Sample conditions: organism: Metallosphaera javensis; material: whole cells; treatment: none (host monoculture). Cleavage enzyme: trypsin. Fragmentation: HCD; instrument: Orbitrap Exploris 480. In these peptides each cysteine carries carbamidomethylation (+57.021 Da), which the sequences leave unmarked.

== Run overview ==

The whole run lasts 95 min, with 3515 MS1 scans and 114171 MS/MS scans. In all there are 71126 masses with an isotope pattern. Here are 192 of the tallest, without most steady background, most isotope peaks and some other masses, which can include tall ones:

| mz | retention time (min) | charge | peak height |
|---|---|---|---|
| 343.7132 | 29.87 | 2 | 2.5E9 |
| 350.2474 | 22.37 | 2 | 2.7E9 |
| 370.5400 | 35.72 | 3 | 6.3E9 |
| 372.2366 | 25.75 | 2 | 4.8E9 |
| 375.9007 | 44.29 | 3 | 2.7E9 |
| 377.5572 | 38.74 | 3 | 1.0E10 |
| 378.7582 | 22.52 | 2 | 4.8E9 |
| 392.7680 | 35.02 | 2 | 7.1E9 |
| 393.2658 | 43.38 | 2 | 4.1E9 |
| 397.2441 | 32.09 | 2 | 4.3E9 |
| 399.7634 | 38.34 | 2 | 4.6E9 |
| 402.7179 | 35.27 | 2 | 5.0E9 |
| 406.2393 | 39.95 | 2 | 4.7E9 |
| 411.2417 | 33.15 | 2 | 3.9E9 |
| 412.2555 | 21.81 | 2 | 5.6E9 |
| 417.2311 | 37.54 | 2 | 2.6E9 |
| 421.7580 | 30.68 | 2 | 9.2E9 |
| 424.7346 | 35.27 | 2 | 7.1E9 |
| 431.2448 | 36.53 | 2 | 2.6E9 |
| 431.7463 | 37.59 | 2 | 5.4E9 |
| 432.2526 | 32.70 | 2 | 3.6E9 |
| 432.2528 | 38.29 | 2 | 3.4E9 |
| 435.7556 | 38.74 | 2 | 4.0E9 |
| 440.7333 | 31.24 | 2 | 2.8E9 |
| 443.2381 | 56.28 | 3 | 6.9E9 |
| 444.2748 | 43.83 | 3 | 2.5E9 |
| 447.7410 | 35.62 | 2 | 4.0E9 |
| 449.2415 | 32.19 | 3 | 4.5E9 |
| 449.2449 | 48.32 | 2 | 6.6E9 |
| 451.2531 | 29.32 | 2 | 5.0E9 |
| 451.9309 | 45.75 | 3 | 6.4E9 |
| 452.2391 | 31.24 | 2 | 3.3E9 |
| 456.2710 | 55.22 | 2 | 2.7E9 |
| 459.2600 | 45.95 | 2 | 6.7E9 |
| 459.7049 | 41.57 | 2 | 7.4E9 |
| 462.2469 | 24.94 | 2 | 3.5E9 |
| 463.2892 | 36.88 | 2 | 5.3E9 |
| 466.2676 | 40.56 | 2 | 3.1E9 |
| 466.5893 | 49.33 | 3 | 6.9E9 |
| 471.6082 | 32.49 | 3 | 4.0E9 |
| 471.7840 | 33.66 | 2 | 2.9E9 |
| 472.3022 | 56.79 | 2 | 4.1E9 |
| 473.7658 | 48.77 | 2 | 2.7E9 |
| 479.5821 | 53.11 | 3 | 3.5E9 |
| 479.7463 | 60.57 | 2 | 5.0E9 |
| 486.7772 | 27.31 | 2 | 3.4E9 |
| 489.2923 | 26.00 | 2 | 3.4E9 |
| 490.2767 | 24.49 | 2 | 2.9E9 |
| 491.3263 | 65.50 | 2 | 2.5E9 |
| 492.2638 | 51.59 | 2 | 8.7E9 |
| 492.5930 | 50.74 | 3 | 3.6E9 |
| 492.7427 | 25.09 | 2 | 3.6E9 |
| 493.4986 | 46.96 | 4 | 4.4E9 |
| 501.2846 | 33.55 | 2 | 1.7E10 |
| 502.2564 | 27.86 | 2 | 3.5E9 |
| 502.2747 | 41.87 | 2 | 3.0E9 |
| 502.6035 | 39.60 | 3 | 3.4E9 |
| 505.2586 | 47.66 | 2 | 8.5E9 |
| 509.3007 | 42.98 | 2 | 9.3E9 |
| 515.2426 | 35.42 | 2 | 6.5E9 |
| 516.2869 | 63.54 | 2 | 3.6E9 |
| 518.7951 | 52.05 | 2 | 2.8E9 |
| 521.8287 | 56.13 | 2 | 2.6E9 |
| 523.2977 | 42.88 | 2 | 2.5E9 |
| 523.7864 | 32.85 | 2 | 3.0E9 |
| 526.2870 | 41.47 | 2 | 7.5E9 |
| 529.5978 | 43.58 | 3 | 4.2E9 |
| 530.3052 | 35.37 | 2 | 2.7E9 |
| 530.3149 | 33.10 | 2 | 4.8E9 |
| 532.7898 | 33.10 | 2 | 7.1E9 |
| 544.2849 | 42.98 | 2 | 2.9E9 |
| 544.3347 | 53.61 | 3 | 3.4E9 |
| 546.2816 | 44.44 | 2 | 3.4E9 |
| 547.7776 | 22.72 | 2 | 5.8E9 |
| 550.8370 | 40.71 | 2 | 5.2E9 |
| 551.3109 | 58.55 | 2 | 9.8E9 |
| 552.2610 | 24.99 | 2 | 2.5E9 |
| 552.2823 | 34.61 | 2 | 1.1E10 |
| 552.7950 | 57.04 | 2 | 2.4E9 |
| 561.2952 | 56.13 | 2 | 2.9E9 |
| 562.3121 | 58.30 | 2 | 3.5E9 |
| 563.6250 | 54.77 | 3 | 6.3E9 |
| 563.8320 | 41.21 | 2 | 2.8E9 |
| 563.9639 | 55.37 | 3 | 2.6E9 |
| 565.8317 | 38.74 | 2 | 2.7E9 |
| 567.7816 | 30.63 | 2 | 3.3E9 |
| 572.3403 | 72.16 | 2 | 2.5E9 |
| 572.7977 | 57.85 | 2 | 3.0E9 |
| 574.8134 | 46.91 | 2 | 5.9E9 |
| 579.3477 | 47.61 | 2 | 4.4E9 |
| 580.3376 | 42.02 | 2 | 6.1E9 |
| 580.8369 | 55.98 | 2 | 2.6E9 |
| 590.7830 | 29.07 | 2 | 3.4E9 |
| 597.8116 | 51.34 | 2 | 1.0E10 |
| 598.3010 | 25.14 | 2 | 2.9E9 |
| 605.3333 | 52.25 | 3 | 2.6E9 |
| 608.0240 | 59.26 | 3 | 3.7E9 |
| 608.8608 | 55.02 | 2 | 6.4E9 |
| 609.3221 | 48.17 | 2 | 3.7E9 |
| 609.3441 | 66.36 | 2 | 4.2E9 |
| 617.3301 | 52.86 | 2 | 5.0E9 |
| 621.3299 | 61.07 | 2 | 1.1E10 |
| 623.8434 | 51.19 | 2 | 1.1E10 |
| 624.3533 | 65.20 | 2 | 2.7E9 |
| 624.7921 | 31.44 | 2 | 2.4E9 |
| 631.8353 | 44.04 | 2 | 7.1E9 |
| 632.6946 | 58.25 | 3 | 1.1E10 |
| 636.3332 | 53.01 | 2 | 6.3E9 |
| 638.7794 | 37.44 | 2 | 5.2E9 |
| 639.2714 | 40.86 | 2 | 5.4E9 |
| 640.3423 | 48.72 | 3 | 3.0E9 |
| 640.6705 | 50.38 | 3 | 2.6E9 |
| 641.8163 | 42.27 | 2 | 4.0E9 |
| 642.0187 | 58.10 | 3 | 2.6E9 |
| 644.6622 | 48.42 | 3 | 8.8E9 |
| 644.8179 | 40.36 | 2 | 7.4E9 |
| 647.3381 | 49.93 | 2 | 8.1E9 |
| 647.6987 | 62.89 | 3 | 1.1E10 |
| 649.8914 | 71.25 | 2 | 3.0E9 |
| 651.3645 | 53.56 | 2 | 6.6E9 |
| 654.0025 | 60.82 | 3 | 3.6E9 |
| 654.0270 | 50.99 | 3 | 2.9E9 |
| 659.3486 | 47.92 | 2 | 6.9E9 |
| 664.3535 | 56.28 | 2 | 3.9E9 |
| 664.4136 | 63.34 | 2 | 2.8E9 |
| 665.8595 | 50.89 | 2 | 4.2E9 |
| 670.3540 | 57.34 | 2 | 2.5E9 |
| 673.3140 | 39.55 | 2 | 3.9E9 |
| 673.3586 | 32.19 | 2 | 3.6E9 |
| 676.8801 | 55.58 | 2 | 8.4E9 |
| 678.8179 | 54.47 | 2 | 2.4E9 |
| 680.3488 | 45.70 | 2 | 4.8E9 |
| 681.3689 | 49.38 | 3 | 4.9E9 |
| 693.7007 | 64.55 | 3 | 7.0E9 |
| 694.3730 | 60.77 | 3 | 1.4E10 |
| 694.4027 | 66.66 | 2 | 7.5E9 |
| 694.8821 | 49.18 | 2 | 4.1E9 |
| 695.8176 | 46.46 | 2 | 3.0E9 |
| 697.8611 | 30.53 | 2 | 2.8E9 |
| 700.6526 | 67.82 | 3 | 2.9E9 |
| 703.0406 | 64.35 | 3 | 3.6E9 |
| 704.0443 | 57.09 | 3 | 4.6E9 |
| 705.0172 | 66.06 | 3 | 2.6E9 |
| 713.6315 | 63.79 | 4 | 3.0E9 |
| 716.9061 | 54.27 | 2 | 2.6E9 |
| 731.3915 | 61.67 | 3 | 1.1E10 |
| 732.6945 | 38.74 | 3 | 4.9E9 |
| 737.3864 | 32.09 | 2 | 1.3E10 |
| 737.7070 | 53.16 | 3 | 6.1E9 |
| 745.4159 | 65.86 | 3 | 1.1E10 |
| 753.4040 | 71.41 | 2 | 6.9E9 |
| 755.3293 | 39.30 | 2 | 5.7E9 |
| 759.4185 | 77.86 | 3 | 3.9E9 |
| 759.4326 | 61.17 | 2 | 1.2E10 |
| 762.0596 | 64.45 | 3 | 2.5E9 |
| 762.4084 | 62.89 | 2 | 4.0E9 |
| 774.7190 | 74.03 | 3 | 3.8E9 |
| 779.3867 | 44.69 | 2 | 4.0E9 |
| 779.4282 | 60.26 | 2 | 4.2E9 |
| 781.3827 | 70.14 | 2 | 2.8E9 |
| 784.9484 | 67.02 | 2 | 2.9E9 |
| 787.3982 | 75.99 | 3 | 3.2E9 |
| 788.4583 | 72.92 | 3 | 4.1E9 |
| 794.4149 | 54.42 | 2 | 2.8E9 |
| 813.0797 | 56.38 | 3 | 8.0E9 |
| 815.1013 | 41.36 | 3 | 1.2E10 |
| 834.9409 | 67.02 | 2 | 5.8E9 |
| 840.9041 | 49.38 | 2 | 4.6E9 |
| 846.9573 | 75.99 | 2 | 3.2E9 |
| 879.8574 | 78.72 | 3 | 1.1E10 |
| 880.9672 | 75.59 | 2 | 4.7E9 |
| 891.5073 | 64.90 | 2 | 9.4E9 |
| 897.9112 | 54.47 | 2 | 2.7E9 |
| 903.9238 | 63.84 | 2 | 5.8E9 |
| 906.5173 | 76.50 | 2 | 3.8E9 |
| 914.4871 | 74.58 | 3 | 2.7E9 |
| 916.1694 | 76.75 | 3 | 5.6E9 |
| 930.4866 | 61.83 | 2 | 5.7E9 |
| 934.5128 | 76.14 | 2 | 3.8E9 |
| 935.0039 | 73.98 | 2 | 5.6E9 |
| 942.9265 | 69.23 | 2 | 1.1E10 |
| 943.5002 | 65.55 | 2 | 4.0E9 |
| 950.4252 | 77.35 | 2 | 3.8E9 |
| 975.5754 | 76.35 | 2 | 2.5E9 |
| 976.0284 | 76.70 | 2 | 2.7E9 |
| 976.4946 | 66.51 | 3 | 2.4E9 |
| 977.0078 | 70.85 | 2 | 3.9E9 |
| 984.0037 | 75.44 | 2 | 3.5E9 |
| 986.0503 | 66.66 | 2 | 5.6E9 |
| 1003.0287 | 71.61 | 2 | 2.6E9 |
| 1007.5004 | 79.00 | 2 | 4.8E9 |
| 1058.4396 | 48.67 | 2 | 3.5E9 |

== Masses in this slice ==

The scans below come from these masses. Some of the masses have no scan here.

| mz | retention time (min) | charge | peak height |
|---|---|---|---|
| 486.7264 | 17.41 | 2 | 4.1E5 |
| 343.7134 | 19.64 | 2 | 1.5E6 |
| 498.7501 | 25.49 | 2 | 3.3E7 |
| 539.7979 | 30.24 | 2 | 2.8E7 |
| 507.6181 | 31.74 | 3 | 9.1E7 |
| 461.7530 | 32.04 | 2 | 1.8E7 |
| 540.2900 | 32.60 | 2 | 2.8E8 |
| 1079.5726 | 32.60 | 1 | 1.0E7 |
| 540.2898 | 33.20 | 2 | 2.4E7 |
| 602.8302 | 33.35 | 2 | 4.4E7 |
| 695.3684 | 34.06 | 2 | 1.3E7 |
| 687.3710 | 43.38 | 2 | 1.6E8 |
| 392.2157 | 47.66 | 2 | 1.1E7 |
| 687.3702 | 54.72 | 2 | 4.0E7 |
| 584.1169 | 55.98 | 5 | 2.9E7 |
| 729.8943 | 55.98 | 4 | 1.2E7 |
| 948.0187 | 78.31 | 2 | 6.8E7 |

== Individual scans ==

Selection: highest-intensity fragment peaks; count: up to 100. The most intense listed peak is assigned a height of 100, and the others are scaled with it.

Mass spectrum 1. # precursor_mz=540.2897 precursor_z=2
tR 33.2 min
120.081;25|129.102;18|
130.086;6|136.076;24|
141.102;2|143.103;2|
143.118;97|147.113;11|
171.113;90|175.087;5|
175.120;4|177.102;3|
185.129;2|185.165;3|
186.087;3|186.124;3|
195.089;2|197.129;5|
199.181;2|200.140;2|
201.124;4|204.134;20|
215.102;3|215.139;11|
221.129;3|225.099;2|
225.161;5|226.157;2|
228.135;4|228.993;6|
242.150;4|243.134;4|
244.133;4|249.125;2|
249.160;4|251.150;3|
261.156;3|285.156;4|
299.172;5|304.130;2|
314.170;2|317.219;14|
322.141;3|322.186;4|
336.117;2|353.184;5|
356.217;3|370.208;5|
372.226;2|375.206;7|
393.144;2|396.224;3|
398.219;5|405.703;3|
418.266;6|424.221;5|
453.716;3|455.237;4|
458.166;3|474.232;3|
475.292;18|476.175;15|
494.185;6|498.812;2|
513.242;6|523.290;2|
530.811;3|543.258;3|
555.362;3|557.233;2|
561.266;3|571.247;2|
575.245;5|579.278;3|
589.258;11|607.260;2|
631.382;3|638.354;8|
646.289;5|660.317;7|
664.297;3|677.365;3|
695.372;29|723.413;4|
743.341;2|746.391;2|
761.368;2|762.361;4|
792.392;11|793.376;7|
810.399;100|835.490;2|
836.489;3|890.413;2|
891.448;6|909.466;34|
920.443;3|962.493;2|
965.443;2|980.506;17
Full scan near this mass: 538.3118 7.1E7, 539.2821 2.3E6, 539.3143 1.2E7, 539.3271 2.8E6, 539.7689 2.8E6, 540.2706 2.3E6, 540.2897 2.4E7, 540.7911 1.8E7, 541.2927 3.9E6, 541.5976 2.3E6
Annotation: y8 810.399, a2 143.118, b2 171.113, y9 909.466, y7 695.372, immonium Y 136.076, y2 204.134, y5 475.292, y1-H2O 129.102, y10 980.506, y3 317.219, y1 147.113, y8-H2O 792.392, internal TI 215.139, y6 638.354, y8-NH3 793.376, y1-NH3 130.086, y4 418.266, b5-H2O 424.221, internal TI-H2O 197.129, y9++ 455.237, y7-H2O 677.365, y8++ 405.703, internal YGT 322.141, y2-H2O 186.124, internal VN[Deamidated] 215.102, internal YGT-H2O 304.130, y10-H2O 962.493, internal N[Deamidated]GY 336.117
Assignment: VAVN[Deamidated]GYGTIGK, 0.99

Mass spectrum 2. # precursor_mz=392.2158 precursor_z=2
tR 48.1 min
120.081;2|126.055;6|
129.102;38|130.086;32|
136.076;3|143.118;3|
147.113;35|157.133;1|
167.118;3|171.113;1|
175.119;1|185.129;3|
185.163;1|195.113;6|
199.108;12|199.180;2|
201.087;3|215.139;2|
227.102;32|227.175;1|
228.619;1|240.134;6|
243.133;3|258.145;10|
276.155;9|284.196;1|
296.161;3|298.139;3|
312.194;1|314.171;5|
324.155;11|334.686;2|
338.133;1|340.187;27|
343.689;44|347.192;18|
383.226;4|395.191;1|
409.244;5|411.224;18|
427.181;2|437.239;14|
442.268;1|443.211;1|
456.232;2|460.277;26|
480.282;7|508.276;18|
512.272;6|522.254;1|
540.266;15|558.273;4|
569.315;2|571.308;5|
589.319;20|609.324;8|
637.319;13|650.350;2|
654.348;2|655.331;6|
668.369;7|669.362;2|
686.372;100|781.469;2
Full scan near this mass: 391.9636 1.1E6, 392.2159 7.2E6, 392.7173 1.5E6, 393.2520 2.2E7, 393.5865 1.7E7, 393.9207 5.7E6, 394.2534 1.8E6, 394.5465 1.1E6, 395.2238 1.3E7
Annotation: y6 686.372, y6++ 343.689, y1-H2O 129.102, y1 147.113, internal PE 227.102, y1-NH3 130.086, internal PEL 340.187, y4 460.277, y5 589.319, internal PELA 411.224, y3 347.192, b5 508.276, internal PELAE 540.266, b4 437.239, b6 637.319, internal PE-CO 199.108, b3 324.155, y2-H2O 258.145, y2 276.155, a6 609.324, a5 480.282, b2 195.113, internal ELA 314.171, a4 409.244, y5-H2O 571.308, a2 167.118, internal LA 185.129, internal EL 243.133, internal AE 201.087, a3 296.161, y6-H2O++ 334.686, internal EL-CO 215.139, internal LA-CO 157.133, y4-H2O 442.268, internal ELAE 443.211
Assignment: PPELAEK, 0.98

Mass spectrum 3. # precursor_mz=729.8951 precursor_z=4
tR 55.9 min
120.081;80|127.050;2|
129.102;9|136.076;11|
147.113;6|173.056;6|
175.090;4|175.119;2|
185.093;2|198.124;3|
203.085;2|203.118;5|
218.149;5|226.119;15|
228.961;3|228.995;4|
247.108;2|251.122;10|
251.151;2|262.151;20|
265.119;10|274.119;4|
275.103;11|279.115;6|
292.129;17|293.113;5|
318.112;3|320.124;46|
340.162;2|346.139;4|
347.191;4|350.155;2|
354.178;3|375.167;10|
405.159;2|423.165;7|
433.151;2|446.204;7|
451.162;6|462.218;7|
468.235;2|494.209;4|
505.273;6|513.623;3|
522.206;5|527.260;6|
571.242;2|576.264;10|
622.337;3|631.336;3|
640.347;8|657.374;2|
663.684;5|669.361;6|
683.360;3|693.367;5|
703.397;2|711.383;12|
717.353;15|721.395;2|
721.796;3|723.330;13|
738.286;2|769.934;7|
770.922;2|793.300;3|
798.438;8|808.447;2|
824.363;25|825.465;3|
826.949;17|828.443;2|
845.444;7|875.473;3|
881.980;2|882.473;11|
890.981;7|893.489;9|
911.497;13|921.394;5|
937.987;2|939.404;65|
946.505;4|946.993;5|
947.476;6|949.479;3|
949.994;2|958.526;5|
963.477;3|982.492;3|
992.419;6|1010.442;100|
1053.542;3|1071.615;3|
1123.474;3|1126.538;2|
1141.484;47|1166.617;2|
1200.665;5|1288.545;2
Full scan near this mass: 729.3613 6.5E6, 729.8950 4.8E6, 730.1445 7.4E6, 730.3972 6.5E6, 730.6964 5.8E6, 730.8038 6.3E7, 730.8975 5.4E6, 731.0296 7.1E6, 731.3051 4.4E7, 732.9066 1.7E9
Annotation: immonium F 120.081, y15++ 826.949, b8 911.497, b6 711.383, y16-NH3++ 882.473, b8-H2O 893.489, y1-H2O 129.102, y14++ 798.438, b5 640.347, y16++ 890.981, y13++ 769.934, b4 527.260, y1 147.113, y18+++ 669.361, y8 958.526, b6-H2O 693.367, y10 1200.665, y17-NH3++ 946.505, b6-H2O++ 347.191, y3++ 175.090, internal PQQ 354.178, y9 1071.615, y13+++ 513.623, b5-H2O 622.337, internal QGGP 340.162, y12++ 721.395, y11++ 657.374, y16-H2O++ 881.980
Assignment: EFLHLAISPQQGGPQLELVKPEK[Formyl]DSK, 0.40 / EFLHLAISPQQGGPQLELVKPEKDS[Formyl]K, 0.25 / EFLHLAISPQQGGPQLELVK[Formyl]PEKDSK, 0.15 / EFLHLAISPQQGGPQLELVKPEKDSK[Formyl], 0.05
Too few site-determining ions to place the modification firmly.

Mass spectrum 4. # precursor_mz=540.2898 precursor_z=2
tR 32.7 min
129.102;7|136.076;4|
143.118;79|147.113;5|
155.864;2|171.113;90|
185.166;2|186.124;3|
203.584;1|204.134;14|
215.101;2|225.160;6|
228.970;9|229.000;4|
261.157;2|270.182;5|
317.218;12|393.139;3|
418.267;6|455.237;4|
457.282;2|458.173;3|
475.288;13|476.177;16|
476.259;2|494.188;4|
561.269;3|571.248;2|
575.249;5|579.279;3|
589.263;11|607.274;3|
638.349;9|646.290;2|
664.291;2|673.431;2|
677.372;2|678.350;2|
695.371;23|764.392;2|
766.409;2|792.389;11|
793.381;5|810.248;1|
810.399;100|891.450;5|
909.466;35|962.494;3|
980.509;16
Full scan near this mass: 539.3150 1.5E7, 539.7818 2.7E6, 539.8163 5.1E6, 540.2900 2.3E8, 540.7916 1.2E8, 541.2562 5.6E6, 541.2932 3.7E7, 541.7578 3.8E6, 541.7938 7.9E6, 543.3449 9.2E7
Same precursor as scan 1. Recurring here: that scan's y4, y5, y6, y7, y8, y9, y9++ and y10.
Annotation: y8 810.399, b2 171.113, a2 143.118, y9 909.466, y7 695.371, y10 980.509, y2 204.134, y5 475.288, y3 317.218, y8-H2O 792.389, y6 638.349, y1-H2O 129.102, y4 418.267, y1 147.113, b3 270.182, y9-H2O 891.450, y9++ 455.237, immonium Y 136.076, y10-H2O 962.494, internal N[Deamidated]GYG 393.139, y2-H2O 186.124, y7-NH3 678.350, internal VN[Deamidated] 215.101, y5-H2O 457.282
Assignment: VAVN[Deamidated]GYGTIGK, 0.99

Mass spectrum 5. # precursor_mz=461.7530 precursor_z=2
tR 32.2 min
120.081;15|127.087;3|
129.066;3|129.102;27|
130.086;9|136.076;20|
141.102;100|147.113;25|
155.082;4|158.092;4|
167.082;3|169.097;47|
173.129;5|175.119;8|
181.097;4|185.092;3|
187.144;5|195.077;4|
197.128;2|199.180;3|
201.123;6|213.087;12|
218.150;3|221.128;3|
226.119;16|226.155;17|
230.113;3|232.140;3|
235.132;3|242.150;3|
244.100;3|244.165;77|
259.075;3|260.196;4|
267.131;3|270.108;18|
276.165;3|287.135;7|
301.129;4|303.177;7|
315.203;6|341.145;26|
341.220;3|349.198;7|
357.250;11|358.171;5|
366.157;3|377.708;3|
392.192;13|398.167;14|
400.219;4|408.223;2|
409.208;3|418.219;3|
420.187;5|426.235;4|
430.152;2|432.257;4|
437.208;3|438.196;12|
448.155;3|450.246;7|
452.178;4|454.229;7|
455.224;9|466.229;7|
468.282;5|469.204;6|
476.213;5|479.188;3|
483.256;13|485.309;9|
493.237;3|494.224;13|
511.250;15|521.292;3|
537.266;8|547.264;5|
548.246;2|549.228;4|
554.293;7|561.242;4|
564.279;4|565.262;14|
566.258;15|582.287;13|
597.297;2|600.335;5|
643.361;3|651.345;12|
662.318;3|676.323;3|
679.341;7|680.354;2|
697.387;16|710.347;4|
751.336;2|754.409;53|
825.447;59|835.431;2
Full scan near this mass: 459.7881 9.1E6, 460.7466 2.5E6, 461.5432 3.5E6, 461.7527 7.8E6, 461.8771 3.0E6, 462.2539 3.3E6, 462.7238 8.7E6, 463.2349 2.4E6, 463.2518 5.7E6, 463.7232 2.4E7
Annotation: a2 141.102, y2 244.165, y8 825.447, y7 754.409, b2 169.097, y1-H2O 129.102, internal PDQ 341.145, y1 147.113, internal GPD 270.108, y2-H2O 226.155, y6 697.387, b3 226.119, b6 566.258, internal GPDQ 398.167, internal PD 213.087, a7 651.345, b5 438.196, y3 357.250, y1-NH3 130.086, y4 485.309, internal PDQL 454.229, b7 679.341, y6++ 349.198, b5-H2O 420.187, y4-NH3 468.282, y5 600.335, internal GP 155.082, b6-NH3 549.228, internal GP-CO 127.087, internal PD-CO 185.092, b7-NH3 662.318, internal AG 129.066, internal QL 242.150, y7++ 377.708, b6-H2O 548.246
Assignment: PAGPDQLPK, 0.99

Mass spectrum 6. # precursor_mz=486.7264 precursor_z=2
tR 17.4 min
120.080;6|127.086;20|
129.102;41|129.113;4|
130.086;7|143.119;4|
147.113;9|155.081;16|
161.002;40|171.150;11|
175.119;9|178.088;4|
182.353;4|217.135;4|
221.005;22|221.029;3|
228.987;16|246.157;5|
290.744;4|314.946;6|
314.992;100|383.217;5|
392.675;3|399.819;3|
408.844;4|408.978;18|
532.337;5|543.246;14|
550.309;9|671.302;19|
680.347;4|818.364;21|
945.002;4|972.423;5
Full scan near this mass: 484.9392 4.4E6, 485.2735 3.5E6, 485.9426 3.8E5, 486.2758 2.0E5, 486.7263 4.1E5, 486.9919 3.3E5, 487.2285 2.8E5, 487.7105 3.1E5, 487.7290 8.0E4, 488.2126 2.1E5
Annotation: y6 818.364, a2 127.086, y5 671.302, b2 155.081, y4 543.246, y1 175.119, immonium F 120.080, y3 383.217, y2 246.157, immonium R 129.113
Assignment: GPFQCHAR, 0.99

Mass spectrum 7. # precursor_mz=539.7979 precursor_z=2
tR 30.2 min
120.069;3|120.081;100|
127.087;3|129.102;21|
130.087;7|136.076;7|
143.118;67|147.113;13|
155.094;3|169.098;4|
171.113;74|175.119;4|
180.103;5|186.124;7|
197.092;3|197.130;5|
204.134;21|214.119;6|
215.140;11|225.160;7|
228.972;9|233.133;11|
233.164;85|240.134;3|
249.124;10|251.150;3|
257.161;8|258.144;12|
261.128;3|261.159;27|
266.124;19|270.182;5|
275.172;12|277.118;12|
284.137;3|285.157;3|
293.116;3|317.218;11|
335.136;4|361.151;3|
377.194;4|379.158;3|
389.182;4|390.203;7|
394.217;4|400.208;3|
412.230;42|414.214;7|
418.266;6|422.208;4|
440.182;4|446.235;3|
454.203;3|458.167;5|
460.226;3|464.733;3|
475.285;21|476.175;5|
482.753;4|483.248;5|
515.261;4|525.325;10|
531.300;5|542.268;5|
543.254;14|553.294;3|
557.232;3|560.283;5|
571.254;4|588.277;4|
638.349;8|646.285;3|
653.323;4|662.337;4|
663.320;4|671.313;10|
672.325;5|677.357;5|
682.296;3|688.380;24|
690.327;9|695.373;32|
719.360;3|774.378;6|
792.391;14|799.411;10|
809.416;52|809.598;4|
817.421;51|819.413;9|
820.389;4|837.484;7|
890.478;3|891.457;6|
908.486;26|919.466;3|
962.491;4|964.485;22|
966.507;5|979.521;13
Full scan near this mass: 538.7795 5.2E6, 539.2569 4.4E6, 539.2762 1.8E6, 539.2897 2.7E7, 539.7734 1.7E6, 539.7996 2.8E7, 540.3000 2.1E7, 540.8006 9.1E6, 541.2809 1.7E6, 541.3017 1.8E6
Against scan 1, this peptide measures about 0.98 Da lighter. Recurring here: that scan's b2, y1, y2, y3, y4, y5, y6 and y7. Shifted by that mass: that scan's y8 to 809.416, y9 to 908.486, y10 to 979.521.
Annotation: b2 171.113, a2 143.118, y8 809.416, y7 695.373, y9 908.486, y2 204.134, y1-H2O 129.102, y5 475.285, y8-NH3 792.391, y10 979.521, y1 147.113, y3 317.218, y6 638.349, immonium Y 136.076, y1-NH3 130.087, y2-H2O 186.124, y9-NH3 891.457, y4 418.266, b3 270.182, y7-H2O 677.357, internal NGY 335.136, y10-NH3 962.491, y9-H2O 890.478, y9-NH3++ 446.235, internal GYGT 379.158, internal AVN 285.157
Assignment: VAVNGYGTIGK, 0.99

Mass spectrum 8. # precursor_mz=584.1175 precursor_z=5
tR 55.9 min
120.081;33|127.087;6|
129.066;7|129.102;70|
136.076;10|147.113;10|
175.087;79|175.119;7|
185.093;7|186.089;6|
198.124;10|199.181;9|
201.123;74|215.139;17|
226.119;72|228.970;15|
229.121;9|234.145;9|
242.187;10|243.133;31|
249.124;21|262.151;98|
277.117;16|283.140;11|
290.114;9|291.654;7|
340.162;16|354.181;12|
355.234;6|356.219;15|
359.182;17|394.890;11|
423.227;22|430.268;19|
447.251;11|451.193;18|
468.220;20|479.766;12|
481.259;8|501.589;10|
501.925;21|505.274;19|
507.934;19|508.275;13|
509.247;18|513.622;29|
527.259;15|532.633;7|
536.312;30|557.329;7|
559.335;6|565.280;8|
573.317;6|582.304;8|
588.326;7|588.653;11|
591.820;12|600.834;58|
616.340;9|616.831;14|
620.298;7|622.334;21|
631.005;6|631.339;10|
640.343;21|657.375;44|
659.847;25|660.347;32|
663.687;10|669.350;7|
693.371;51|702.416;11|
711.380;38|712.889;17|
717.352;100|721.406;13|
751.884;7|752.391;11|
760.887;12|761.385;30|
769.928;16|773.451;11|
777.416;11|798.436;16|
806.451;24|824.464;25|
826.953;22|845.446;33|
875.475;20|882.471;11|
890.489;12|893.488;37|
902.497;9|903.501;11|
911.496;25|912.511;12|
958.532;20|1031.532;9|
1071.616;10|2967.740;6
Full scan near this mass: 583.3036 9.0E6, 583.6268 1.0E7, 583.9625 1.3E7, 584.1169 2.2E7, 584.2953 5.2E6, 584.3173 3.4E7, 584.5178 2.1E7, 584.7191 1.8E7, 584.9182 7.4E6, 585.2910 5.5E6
Annotation: y3++ 175.087, y1-H2O 129.102, y10++ 600.834, b6-H2O 693.371, y11++ 657.375, b6 711.380, b8-H2O 893.488, immonium F 120.081, y9++ 536.312, y13+++ 513.622, b8 911.496, b7 824.464, b7-H2O 806.451, y15++ 826.953, a2 249.124, b5 640.343, b5-H2O 622.334, y8 958.532, internal PQQGG 468.220, b4-H2O 509.247, y12-NH3++ 712.889, y13++ 769.928, internal QGGP 340.162, y14++ 798.436, b2 277.117, b4 527.259, internal LEL 356.219, y12++ 721.406, y8++ 479.766, y10-H2O++ 591.820, b8-H2O++ 447.251, y16-NH3++ 882.471, internal GPQ 283.140, y9 1071.616, y1 147.113, y2 234.145, y12+++ 481.259, y18+++ 669.350, y14+++ 532.633
Assignment: EFLHLAISPQQGGPQLELVK[Formyl]PEKDSK, 0.45 / EFLHLAISPQQGGPQLELVKPEK[Formyl]DSK, 0.40 / other, 0.15
Too few site-determining ions to place the modification firmly.

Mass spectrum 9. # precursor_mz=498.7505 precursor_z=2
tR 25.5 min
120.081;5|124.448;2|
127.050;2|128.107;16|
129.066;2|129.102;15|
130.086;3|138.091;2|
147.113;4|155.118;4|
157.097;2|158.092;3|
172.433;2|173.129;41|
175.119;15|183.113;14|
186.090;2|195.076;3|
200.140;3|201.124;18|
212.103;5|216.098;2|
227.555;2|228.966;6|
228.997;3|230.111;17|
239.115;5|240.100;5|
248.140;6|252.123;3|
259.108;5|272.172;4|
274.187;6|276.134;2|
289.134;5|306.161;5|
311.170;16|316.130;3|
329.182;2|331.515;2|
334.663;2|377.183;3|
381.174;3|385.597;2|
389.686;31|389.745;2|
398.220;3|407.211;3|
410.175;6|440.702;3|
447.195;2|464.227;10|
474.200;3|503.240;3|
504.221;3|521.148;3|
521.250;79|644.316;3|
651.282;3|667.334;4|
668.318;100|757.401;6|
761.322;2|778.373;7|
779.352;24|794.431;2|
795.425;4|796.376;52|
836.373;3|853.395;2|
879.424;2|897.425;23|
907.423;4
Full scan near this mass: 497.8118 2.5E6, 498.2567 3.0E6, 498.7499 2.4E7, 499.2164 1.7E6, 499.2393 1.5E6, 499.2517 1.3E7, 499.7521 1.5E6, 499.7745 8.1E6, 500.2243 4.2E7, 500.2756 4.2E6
Annotation: y6 668.318, y5 521.250, y7 796.376, a2 173.129, y7-H2O++ 389.686, y7-NH3 779.352, y8 897.425, b2 201.124, b3-H2O 311.170, y1 175.119, b2-H2O 183.113, y4 464.227, y7-H2O 778.373, internal QF-CO 248.140, immonium F 120.081, y2 306.161, y2-NH3 289.134, y3 407.211, internal TQF 377.183, y5-NH3 504.221, y8-NH3++ 440.702, y5-H2O 503.240, y5-H2O++ 252.123, y1-NH3 158.092, b3 329.182, internal GGT 216.098, internal QF 276.134, y6++ 334.663
Assignment: VTQFGGTMR, 0.99

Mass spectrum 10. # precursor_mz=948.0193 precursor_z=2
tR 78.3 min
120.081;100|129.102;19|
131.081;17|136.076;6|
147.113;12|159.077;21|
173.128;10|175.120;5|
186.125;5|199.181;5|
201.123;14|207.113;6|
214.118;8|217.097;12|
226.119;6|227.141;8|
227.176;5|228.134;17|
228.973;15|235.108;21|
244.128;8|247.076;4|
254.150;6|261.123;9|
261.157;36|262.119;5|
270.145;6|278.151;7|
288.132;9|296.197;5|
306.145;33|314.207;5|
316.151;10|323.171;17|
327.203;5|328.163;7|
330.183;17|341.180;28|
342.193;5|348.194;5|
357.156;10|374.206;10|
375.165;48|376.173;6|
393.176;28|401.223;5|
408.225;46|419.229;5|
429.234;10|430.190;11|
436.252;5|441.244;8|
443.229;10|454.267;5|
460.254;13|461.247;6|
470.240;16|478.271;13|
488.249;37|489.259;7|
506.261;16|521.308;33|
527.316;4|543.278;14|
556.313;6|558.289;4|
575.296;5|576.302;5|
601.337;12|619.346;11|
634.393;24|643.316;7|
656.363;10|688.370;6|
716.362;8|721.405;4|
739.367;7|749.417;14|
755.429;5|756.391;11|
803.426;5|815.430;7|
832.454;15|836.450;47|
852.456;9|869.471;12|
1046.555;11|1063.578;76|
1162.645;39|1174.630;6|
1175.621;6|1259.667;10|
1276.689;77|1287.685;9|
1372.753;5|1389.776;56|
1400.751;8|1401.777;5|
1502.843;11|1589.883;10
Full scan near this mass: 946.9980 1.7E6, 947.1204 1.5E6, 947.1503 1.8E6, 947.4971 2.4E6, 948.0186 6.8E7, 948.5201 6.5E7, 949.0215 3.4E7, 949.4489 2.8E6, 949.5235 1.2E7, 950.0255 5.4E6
Annotation: immonium F 120.081, y11 1276.689, y9 1063.578, y12 1389.776, b4-H2O 375.165, y7 836.450, y3 408.225, y10 1162.645, b5-H2O 488.249, y2 261.157, b3 306.145, y4 521.308, b4 393.176, y5 634.393, b2 159.077, internal FS 235.108, y1-H2O 129.102, internal LN 228.134, a2 131.081, internal FSI-H2O 330.183, b5 506.261, b8 832.454, y6 749.417, internal SI 201.123, internal FS-H2O 217.097, y1 147.113, b6-H2O 601.337, y13 1502.843, b6 619.346, internal NISD 430.190, y9-NH3 1046.555, internal SI-CO 173.128, internal ISD 316.151, y11-NH3 1259.667, internal ISDL 429.234, y14 1589.883, b3-H2O 288.132, internal NV 214.118, b7-NH3 716.362, y2-NH3 244.128, internal LNVN 441.244, internal NVN 328.163, b8-NH3 815.430, a3 278.151, internal FS-CO 207.113, internal IL 227.176, internal LNV 327.203, internal SIL-H2O 296.197, y12-NH3 1372.753, internal SIL 314.207, internal FN 262.119, internal FSI 348.194, internal AFSI 419.229, internal IL-CO 199.181, internal NV-CO 186.125
Assignment: SAFSILNVNISDLLFNK, 0.99

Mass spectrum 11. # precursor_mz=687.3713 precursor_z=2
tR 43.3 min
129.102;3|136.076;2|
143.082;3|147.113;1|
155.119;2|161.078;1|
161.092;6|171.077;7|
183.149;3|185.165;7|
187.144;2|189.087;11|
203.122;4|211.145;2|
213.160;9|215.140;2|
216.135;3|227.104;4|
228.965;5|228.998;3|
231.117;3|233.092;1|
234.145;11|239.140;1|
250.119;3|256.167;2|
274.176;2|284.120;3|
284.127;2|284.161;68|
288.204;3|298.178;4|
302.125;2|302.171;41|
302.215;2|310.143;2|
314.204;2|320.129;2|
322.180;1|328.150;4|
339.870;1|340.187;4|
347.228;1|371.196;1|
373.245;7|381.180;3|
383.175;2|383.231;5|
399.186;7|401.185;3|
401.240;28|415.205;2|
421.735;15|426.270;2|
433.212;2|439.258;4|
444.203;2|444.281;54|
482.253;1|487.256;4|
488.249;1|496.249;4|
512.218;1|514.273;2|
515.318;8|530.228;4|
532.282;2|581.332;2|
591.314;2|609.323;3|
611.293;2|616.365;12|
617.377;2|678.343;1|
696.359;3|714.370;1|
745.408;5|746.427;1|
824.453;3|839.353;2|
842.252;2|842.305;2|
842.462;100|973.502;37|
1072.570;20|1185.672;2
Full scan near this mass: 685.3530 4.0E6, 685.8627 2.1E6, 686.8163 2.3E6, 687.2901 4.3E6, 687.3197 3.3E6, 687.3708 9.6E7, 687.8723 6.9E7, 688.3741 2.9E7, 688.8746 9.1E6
Annotation: y8 842.462, b3-H2O 284.161, y4 444.281, b3 302.171, y9 973.502, b4 401.240, y10 1072.570, y8++ 421.735, y6 616.365, b2 189.087, y2 234.145, internal IV 213.160, y5 515.318, internal IV-CO 185.165, b2-H2O 171.077, a4 373.245, internal PETA 399.186, a2 161.092, y7 745.408, b4-H2O 383.231, internal PET 328.150, internal PE 227.104, internal PIS 298.178, internal VM-CO 203.122, y9++ 487.256, internal PETAPI 609.323, y8-H2O 824.453, internal VM 231.117, internal PI-CO 183.149, y1-H2O 129.102, y2-H2O 216.135, internal TI-CO 187.144, internal PI 211.145, internal TI 215.140, y4-H2O 426.270, b5-H2O 514.273, a3 274.176, b5 532.282, y3 347.228, y1 147.113
Assignment: STIVMPETAPISK, 0.99

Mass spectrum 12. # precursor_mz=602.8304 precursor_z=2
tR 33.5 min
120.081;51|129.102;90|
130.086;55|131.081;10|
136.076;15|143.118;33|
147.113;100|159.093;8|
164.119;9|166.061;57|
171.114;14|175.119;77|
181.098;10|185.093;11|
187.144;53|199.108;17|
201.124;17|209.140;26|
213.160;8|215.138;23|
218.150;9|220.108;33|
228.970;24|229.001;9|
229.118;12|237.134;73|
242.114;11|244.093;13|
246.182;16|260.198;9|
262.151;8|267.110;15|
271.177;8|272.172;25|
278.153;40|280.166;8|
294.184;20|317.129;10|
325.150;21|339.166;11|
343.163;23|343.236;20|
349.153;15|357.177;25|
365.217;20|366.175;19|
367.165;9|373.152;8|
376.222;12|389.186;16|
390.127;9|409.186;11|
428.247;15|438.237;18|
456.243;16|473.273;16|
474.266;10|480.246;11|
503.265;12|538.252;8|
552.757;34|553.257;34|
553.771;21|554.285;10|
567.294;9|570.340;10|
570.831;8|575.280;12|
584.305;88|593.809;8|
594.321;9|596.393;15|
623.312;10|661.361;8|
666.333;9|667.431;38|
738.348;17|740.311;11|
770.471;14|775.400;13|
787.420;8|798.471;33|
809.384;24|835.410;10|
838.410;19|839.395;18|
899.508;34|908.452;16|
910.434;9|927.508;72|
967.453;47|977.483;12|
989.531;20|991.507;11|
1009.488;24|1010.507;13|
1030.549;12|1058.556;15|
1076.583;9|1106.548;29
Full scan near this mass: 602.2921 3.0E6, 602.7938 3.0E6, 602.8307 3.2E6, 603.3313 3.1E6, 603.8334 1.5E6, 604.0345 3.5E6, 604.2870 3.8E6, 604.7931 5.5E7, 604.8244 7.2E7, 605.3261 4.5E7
Annotation: y1 147.113, y1-H2O 129.102, b9 927.508, y1-NH3 130.086, y2 278.153, b7 667.431, b8 798.471, y3-H2O 389.186, b10 1058.556, b6 596.393, a8 770.471, y10-H2O 1030.549, prec-NH3++ 594.321
Assignment: RVAGVLAMEMK, 0.99
Probably mixed in: VHETAWDAFK [z=2] - b2 237.134, y2 294.184, y4 480.246, y5 666.333, y7 838.410, y8 967.453

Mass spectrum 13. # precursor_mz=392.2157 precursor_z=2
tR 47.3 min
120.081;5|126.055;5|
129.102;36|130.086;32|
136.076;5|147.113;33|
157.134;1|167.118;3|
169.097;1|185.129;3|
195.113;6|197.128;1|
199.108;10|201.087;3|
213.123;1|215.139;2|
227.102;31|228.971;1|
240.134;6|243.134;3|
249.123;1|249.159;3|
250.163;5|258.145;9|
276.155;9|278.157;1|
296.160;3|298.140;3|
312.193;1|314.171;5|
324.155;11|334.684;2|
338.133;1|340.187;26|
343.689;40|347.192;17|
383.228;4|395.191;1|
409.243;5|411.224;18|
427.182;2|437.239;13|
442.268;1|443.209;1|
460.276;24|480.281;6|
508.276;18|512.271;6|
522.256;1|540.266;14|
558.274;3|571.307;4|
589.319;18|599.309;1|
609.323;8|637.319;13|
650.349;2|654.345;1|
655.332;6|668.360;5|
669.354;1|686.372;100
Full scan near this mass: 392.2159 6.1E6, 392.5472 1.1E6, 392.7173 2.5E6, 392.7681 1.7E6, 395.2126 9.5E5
The same precursor as scan 2. Recurring here: that scan's b6, y1, y2, y3, y4, y5, y6 and y6++.
Annotation: y6 686.372, y6++ 343.689, y1-H2O 129.102, y1 147.113, y1-NH3 130.086, internal PE 227.102, internal PEL 340.187, y4 460.276, internal PELA 411.224, b5 508.276, y5 589.319, y3 347.192, internal PELAE 540.266, b6 637.319, b4 437.239, b3 324.155, internal PE-CO 199.108, y2-H2O 258.145, y2 276.155, a6 609.323, a5 480.281, b2 195.113, internal ELA 314.171, y6-H2O 668.360, a4 409.243, y5-H2O 571.307, a2 167.118, internal LA 185.129, a3 296.160, internal EL 243.134, internal AE 201.087, internal EL-CO 215.139, y6-H2O++ 334.684, y4-H2O 442.268, internal LA-CO 157.134
Assignment: PPELAEK, 0.98

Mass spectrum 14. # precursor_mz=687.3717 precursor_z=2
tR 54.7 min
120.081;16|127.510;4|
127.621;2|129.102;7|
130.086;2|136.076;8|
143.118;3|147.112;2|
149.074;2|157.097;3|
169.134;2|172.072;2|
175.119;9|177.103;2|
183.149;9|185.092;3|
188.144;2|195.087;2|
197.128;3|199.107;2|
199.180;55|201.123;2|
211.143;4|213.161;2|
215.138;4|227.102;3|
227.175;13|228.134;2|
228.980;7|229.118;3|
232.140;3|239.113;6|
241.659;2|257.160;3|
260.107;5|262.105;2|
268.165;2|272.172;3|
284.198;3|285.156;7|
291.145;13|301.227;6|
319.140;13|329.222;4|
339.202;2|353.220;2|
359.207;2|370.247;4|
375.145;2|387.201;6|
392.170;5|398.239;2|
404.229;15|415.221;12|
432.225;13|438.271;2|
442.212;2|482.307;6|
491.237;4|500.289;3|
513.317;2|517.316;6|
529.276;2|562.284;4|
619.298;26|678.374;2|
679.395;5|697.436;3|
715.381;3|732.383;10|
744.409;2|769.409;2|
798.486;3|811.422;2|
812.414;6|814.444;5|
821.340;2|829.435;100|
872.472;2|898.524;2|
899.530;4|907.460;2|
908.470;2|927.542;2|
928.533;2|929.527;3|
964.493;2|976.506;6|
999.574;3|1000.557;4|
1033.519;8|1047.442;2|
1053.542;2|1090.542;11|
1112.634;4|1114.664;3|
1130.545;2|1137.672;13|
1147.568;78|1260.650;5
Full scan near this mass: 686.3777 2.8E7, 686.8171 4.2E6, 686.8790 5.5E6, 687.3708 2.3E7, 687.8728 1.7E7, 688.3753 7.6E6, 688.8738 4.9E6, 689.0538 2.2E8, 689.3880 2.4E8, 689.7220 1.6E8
Annotation: y8 829.435, y12 1147.568, a2 199.180, y6 619.298, immonium F 120.081, internal GGGF 319.140, b2 227.175, y8++ 415.221, y11 1090.542, y7 732.383, internal PI-CO 183.149, y1 175.119, y10 1033.519, internal IGGG 285.156, y9 976.506, y8-NH3 812.414, internal VC 260.107, y3 392.170, y13 1260.650, y4 491.237, internal PI 211.143, a5 370.247, b3 284.198, y2 232.140, internal PIGAV 438.271, internal PIGA 339.202, y3-NH3 375.145, internal IGG 228.134, y12-NH3 1130.545, b5 398.239, internal GGG 172.072, internal PIG 268.165
Assignment: IIGGGFPIGAVCGR, 0.99

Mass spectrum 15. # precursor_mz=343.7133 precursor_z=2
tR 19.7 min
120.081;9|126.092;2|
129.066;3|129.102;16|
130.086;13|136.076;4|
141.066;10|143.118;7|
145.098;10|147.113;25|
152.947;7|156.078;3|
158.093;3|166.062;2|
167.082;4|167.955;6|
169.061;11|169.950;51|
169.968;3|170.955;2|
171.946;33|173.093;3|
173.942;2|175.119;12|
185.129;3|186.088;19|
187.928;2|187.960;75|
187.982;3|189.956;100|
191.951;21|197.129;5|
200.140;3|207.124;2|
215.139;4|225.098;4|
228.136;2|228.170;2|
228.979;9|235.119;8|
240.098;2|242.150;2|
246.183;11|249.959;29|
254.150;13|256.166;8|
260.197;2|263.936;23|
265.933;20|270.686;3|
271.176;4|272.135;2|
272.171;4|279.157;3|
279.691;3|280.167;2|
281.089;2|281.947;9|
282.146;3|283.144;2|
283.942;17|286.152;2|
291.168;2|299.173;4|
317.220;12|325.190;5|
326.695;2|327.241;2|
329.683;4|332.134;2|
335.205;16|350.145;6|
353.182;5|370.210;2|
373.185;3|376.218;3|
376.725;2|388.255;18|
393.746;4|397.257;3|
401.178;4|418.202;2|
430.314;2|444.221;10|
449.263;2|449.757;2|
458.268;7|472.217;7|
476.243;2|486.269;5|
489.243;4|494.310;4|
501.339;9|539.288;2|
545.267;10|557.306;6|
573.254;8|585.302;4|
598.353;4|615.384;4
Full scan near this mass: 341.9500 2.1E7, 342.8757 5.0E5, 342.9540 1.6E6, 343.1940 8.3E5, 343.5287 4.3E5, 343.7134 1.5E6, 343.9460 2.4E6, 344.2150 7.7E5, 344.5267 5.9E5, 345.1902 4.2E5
Annotation: y1 147.113, b2 186.088, y4 388.255, y1-H2O 129.102, prec-NH3++ 335.205, y1-NH3 130.086, y3 317.220, b2-NH3 169.061, y2 246.183, y5 501.339, b4-NH3 353.182, a3 271.176, y6 615.384, b3 299.173, y6-NH3 598.353, a2 158.093, b3-NH3 282.146, b4 370.210, y2-H2O 228.170
Assignment: ANIAAVK, 0.99

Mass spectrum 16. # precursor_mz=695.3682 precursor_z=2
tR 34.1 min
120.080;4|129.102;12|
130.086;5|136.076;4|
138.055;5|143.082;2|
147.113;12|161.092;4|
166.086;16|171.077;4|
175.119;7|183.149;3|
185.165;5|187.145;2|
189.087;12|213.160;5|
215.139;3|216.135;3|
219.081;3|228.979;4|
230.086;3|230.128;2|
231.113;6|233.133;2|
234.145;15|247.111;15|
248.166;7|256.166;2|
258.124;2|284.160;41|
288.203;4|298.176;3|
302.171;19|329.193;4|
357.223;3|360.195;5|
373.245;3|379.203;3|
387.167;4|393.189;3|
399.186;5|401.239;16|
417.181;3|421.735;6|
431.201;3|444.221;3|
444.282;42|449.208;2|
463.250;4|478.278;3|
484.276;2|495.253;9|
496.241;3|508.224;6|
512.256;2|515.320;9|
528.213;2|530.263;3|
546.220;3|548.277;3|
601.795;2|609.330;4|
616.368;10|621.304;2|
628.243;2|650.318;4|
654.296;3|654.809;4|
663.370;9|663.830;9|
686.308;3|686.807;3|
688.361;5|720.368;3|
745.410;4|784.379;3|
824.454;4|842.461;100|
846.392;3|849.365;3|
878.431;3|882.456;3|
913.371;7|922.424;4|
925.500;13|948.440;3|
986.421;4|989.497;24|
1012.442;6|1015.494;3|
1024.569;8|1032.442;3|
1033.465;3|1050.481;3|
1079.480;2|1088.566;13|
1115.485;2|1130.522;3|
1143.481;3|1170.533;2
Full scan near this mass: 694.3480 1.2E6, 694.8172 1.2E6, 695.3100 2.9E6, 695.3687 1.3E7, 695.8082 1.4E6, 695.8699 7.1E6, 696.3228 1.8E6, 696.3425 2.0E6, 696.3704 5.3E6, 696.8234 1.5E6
Against scan 11, this peptide measures about 15.99 Da heavier. Recurring here: scan 11's y1, y2, y4, y5, y6, y7, y8 and y8++. Shifted by that mass, divided by the ion's charge: that scan's b5 to 548.277, y9 to 989.497, y9++ to 495.253, y10 to 1088.566.
Annotation: y8 842.461, y4 444.282, b3-H2O 284.160, y9 989.497, b3 302.171, b4 401.239, y2 234.145, internal VM[Oxidation] 247.111, y9-CH4SO 925.500, y10 1088.566, y1-H2O 129.102, b2 189.087, y1 147.113, y6 616.368, prec-CH4SO++ 663.370, y9++ 495.253, y5 515.320, y10-CH4SO 1024.569, y8++ 421.735, internal IV-CO 185.165, y1-NH3 130.086, internal IV 213.160, internal PETA 399.186, internal IVM[Oxidation] 360.195, b2-H2O 171.077, y9-CH4SO++ 463.250, a2 161.092, y7 745.410, y8-H2O 824.454, b5-H2O 530.263, internal TI 215.139, a4 373.245, internal PIS 298.176, y2-H2O 216.135, internal PETAP 496.241, b9-CH4SO 882.456, b5 548.277, b5-CH4SO 484.276, internal TI-CO 187.145
Assignment: STIVM[Oxidation]PETAPISK, 0.99

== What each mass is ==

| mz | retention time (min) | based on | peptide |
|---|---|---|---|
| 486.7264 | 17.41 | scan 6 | GPFQCHAR |
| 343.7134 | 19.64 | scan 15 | ANIAAVK |
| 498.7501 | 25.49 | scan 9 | VTQFGGTMR |
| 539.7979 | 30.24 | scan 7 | VAVNGYGTIGK |
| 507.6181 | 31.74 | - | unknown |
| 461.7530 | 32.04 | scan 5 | PAGPDQLPK |
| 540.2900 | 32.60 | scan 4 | VAVN[Deamidated]GYGTIGK |
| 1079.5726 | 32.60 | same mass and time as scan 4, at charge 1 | VAVN[Deamidated]GYGTIGK |
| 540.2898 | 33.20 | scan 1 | VAVN[Deamidated]GYGTIGK |
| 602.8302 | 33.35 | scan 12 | RVAGVLAMEMK |
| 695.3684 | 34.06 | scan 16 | STIVM[Oxidation]PETAPISK |
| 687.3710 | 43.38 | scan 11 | STIVMPETAPISK |
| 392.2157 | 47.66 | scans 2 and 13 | PPELAEK |
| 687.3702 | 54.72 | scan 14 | IIGGGFPIGAVCGR |
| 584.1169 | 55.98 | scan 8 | EFLHLAISPQQGGPQLELVK[Formyl]PEKDSK (site uncertain) |
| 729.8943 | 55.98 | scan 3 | EFLHLAISPQQGGPQLELVKPEK[Formyl]DSK (site uncertain) |
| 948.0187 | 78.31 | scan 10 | SAFSILNVNISDLLFNK |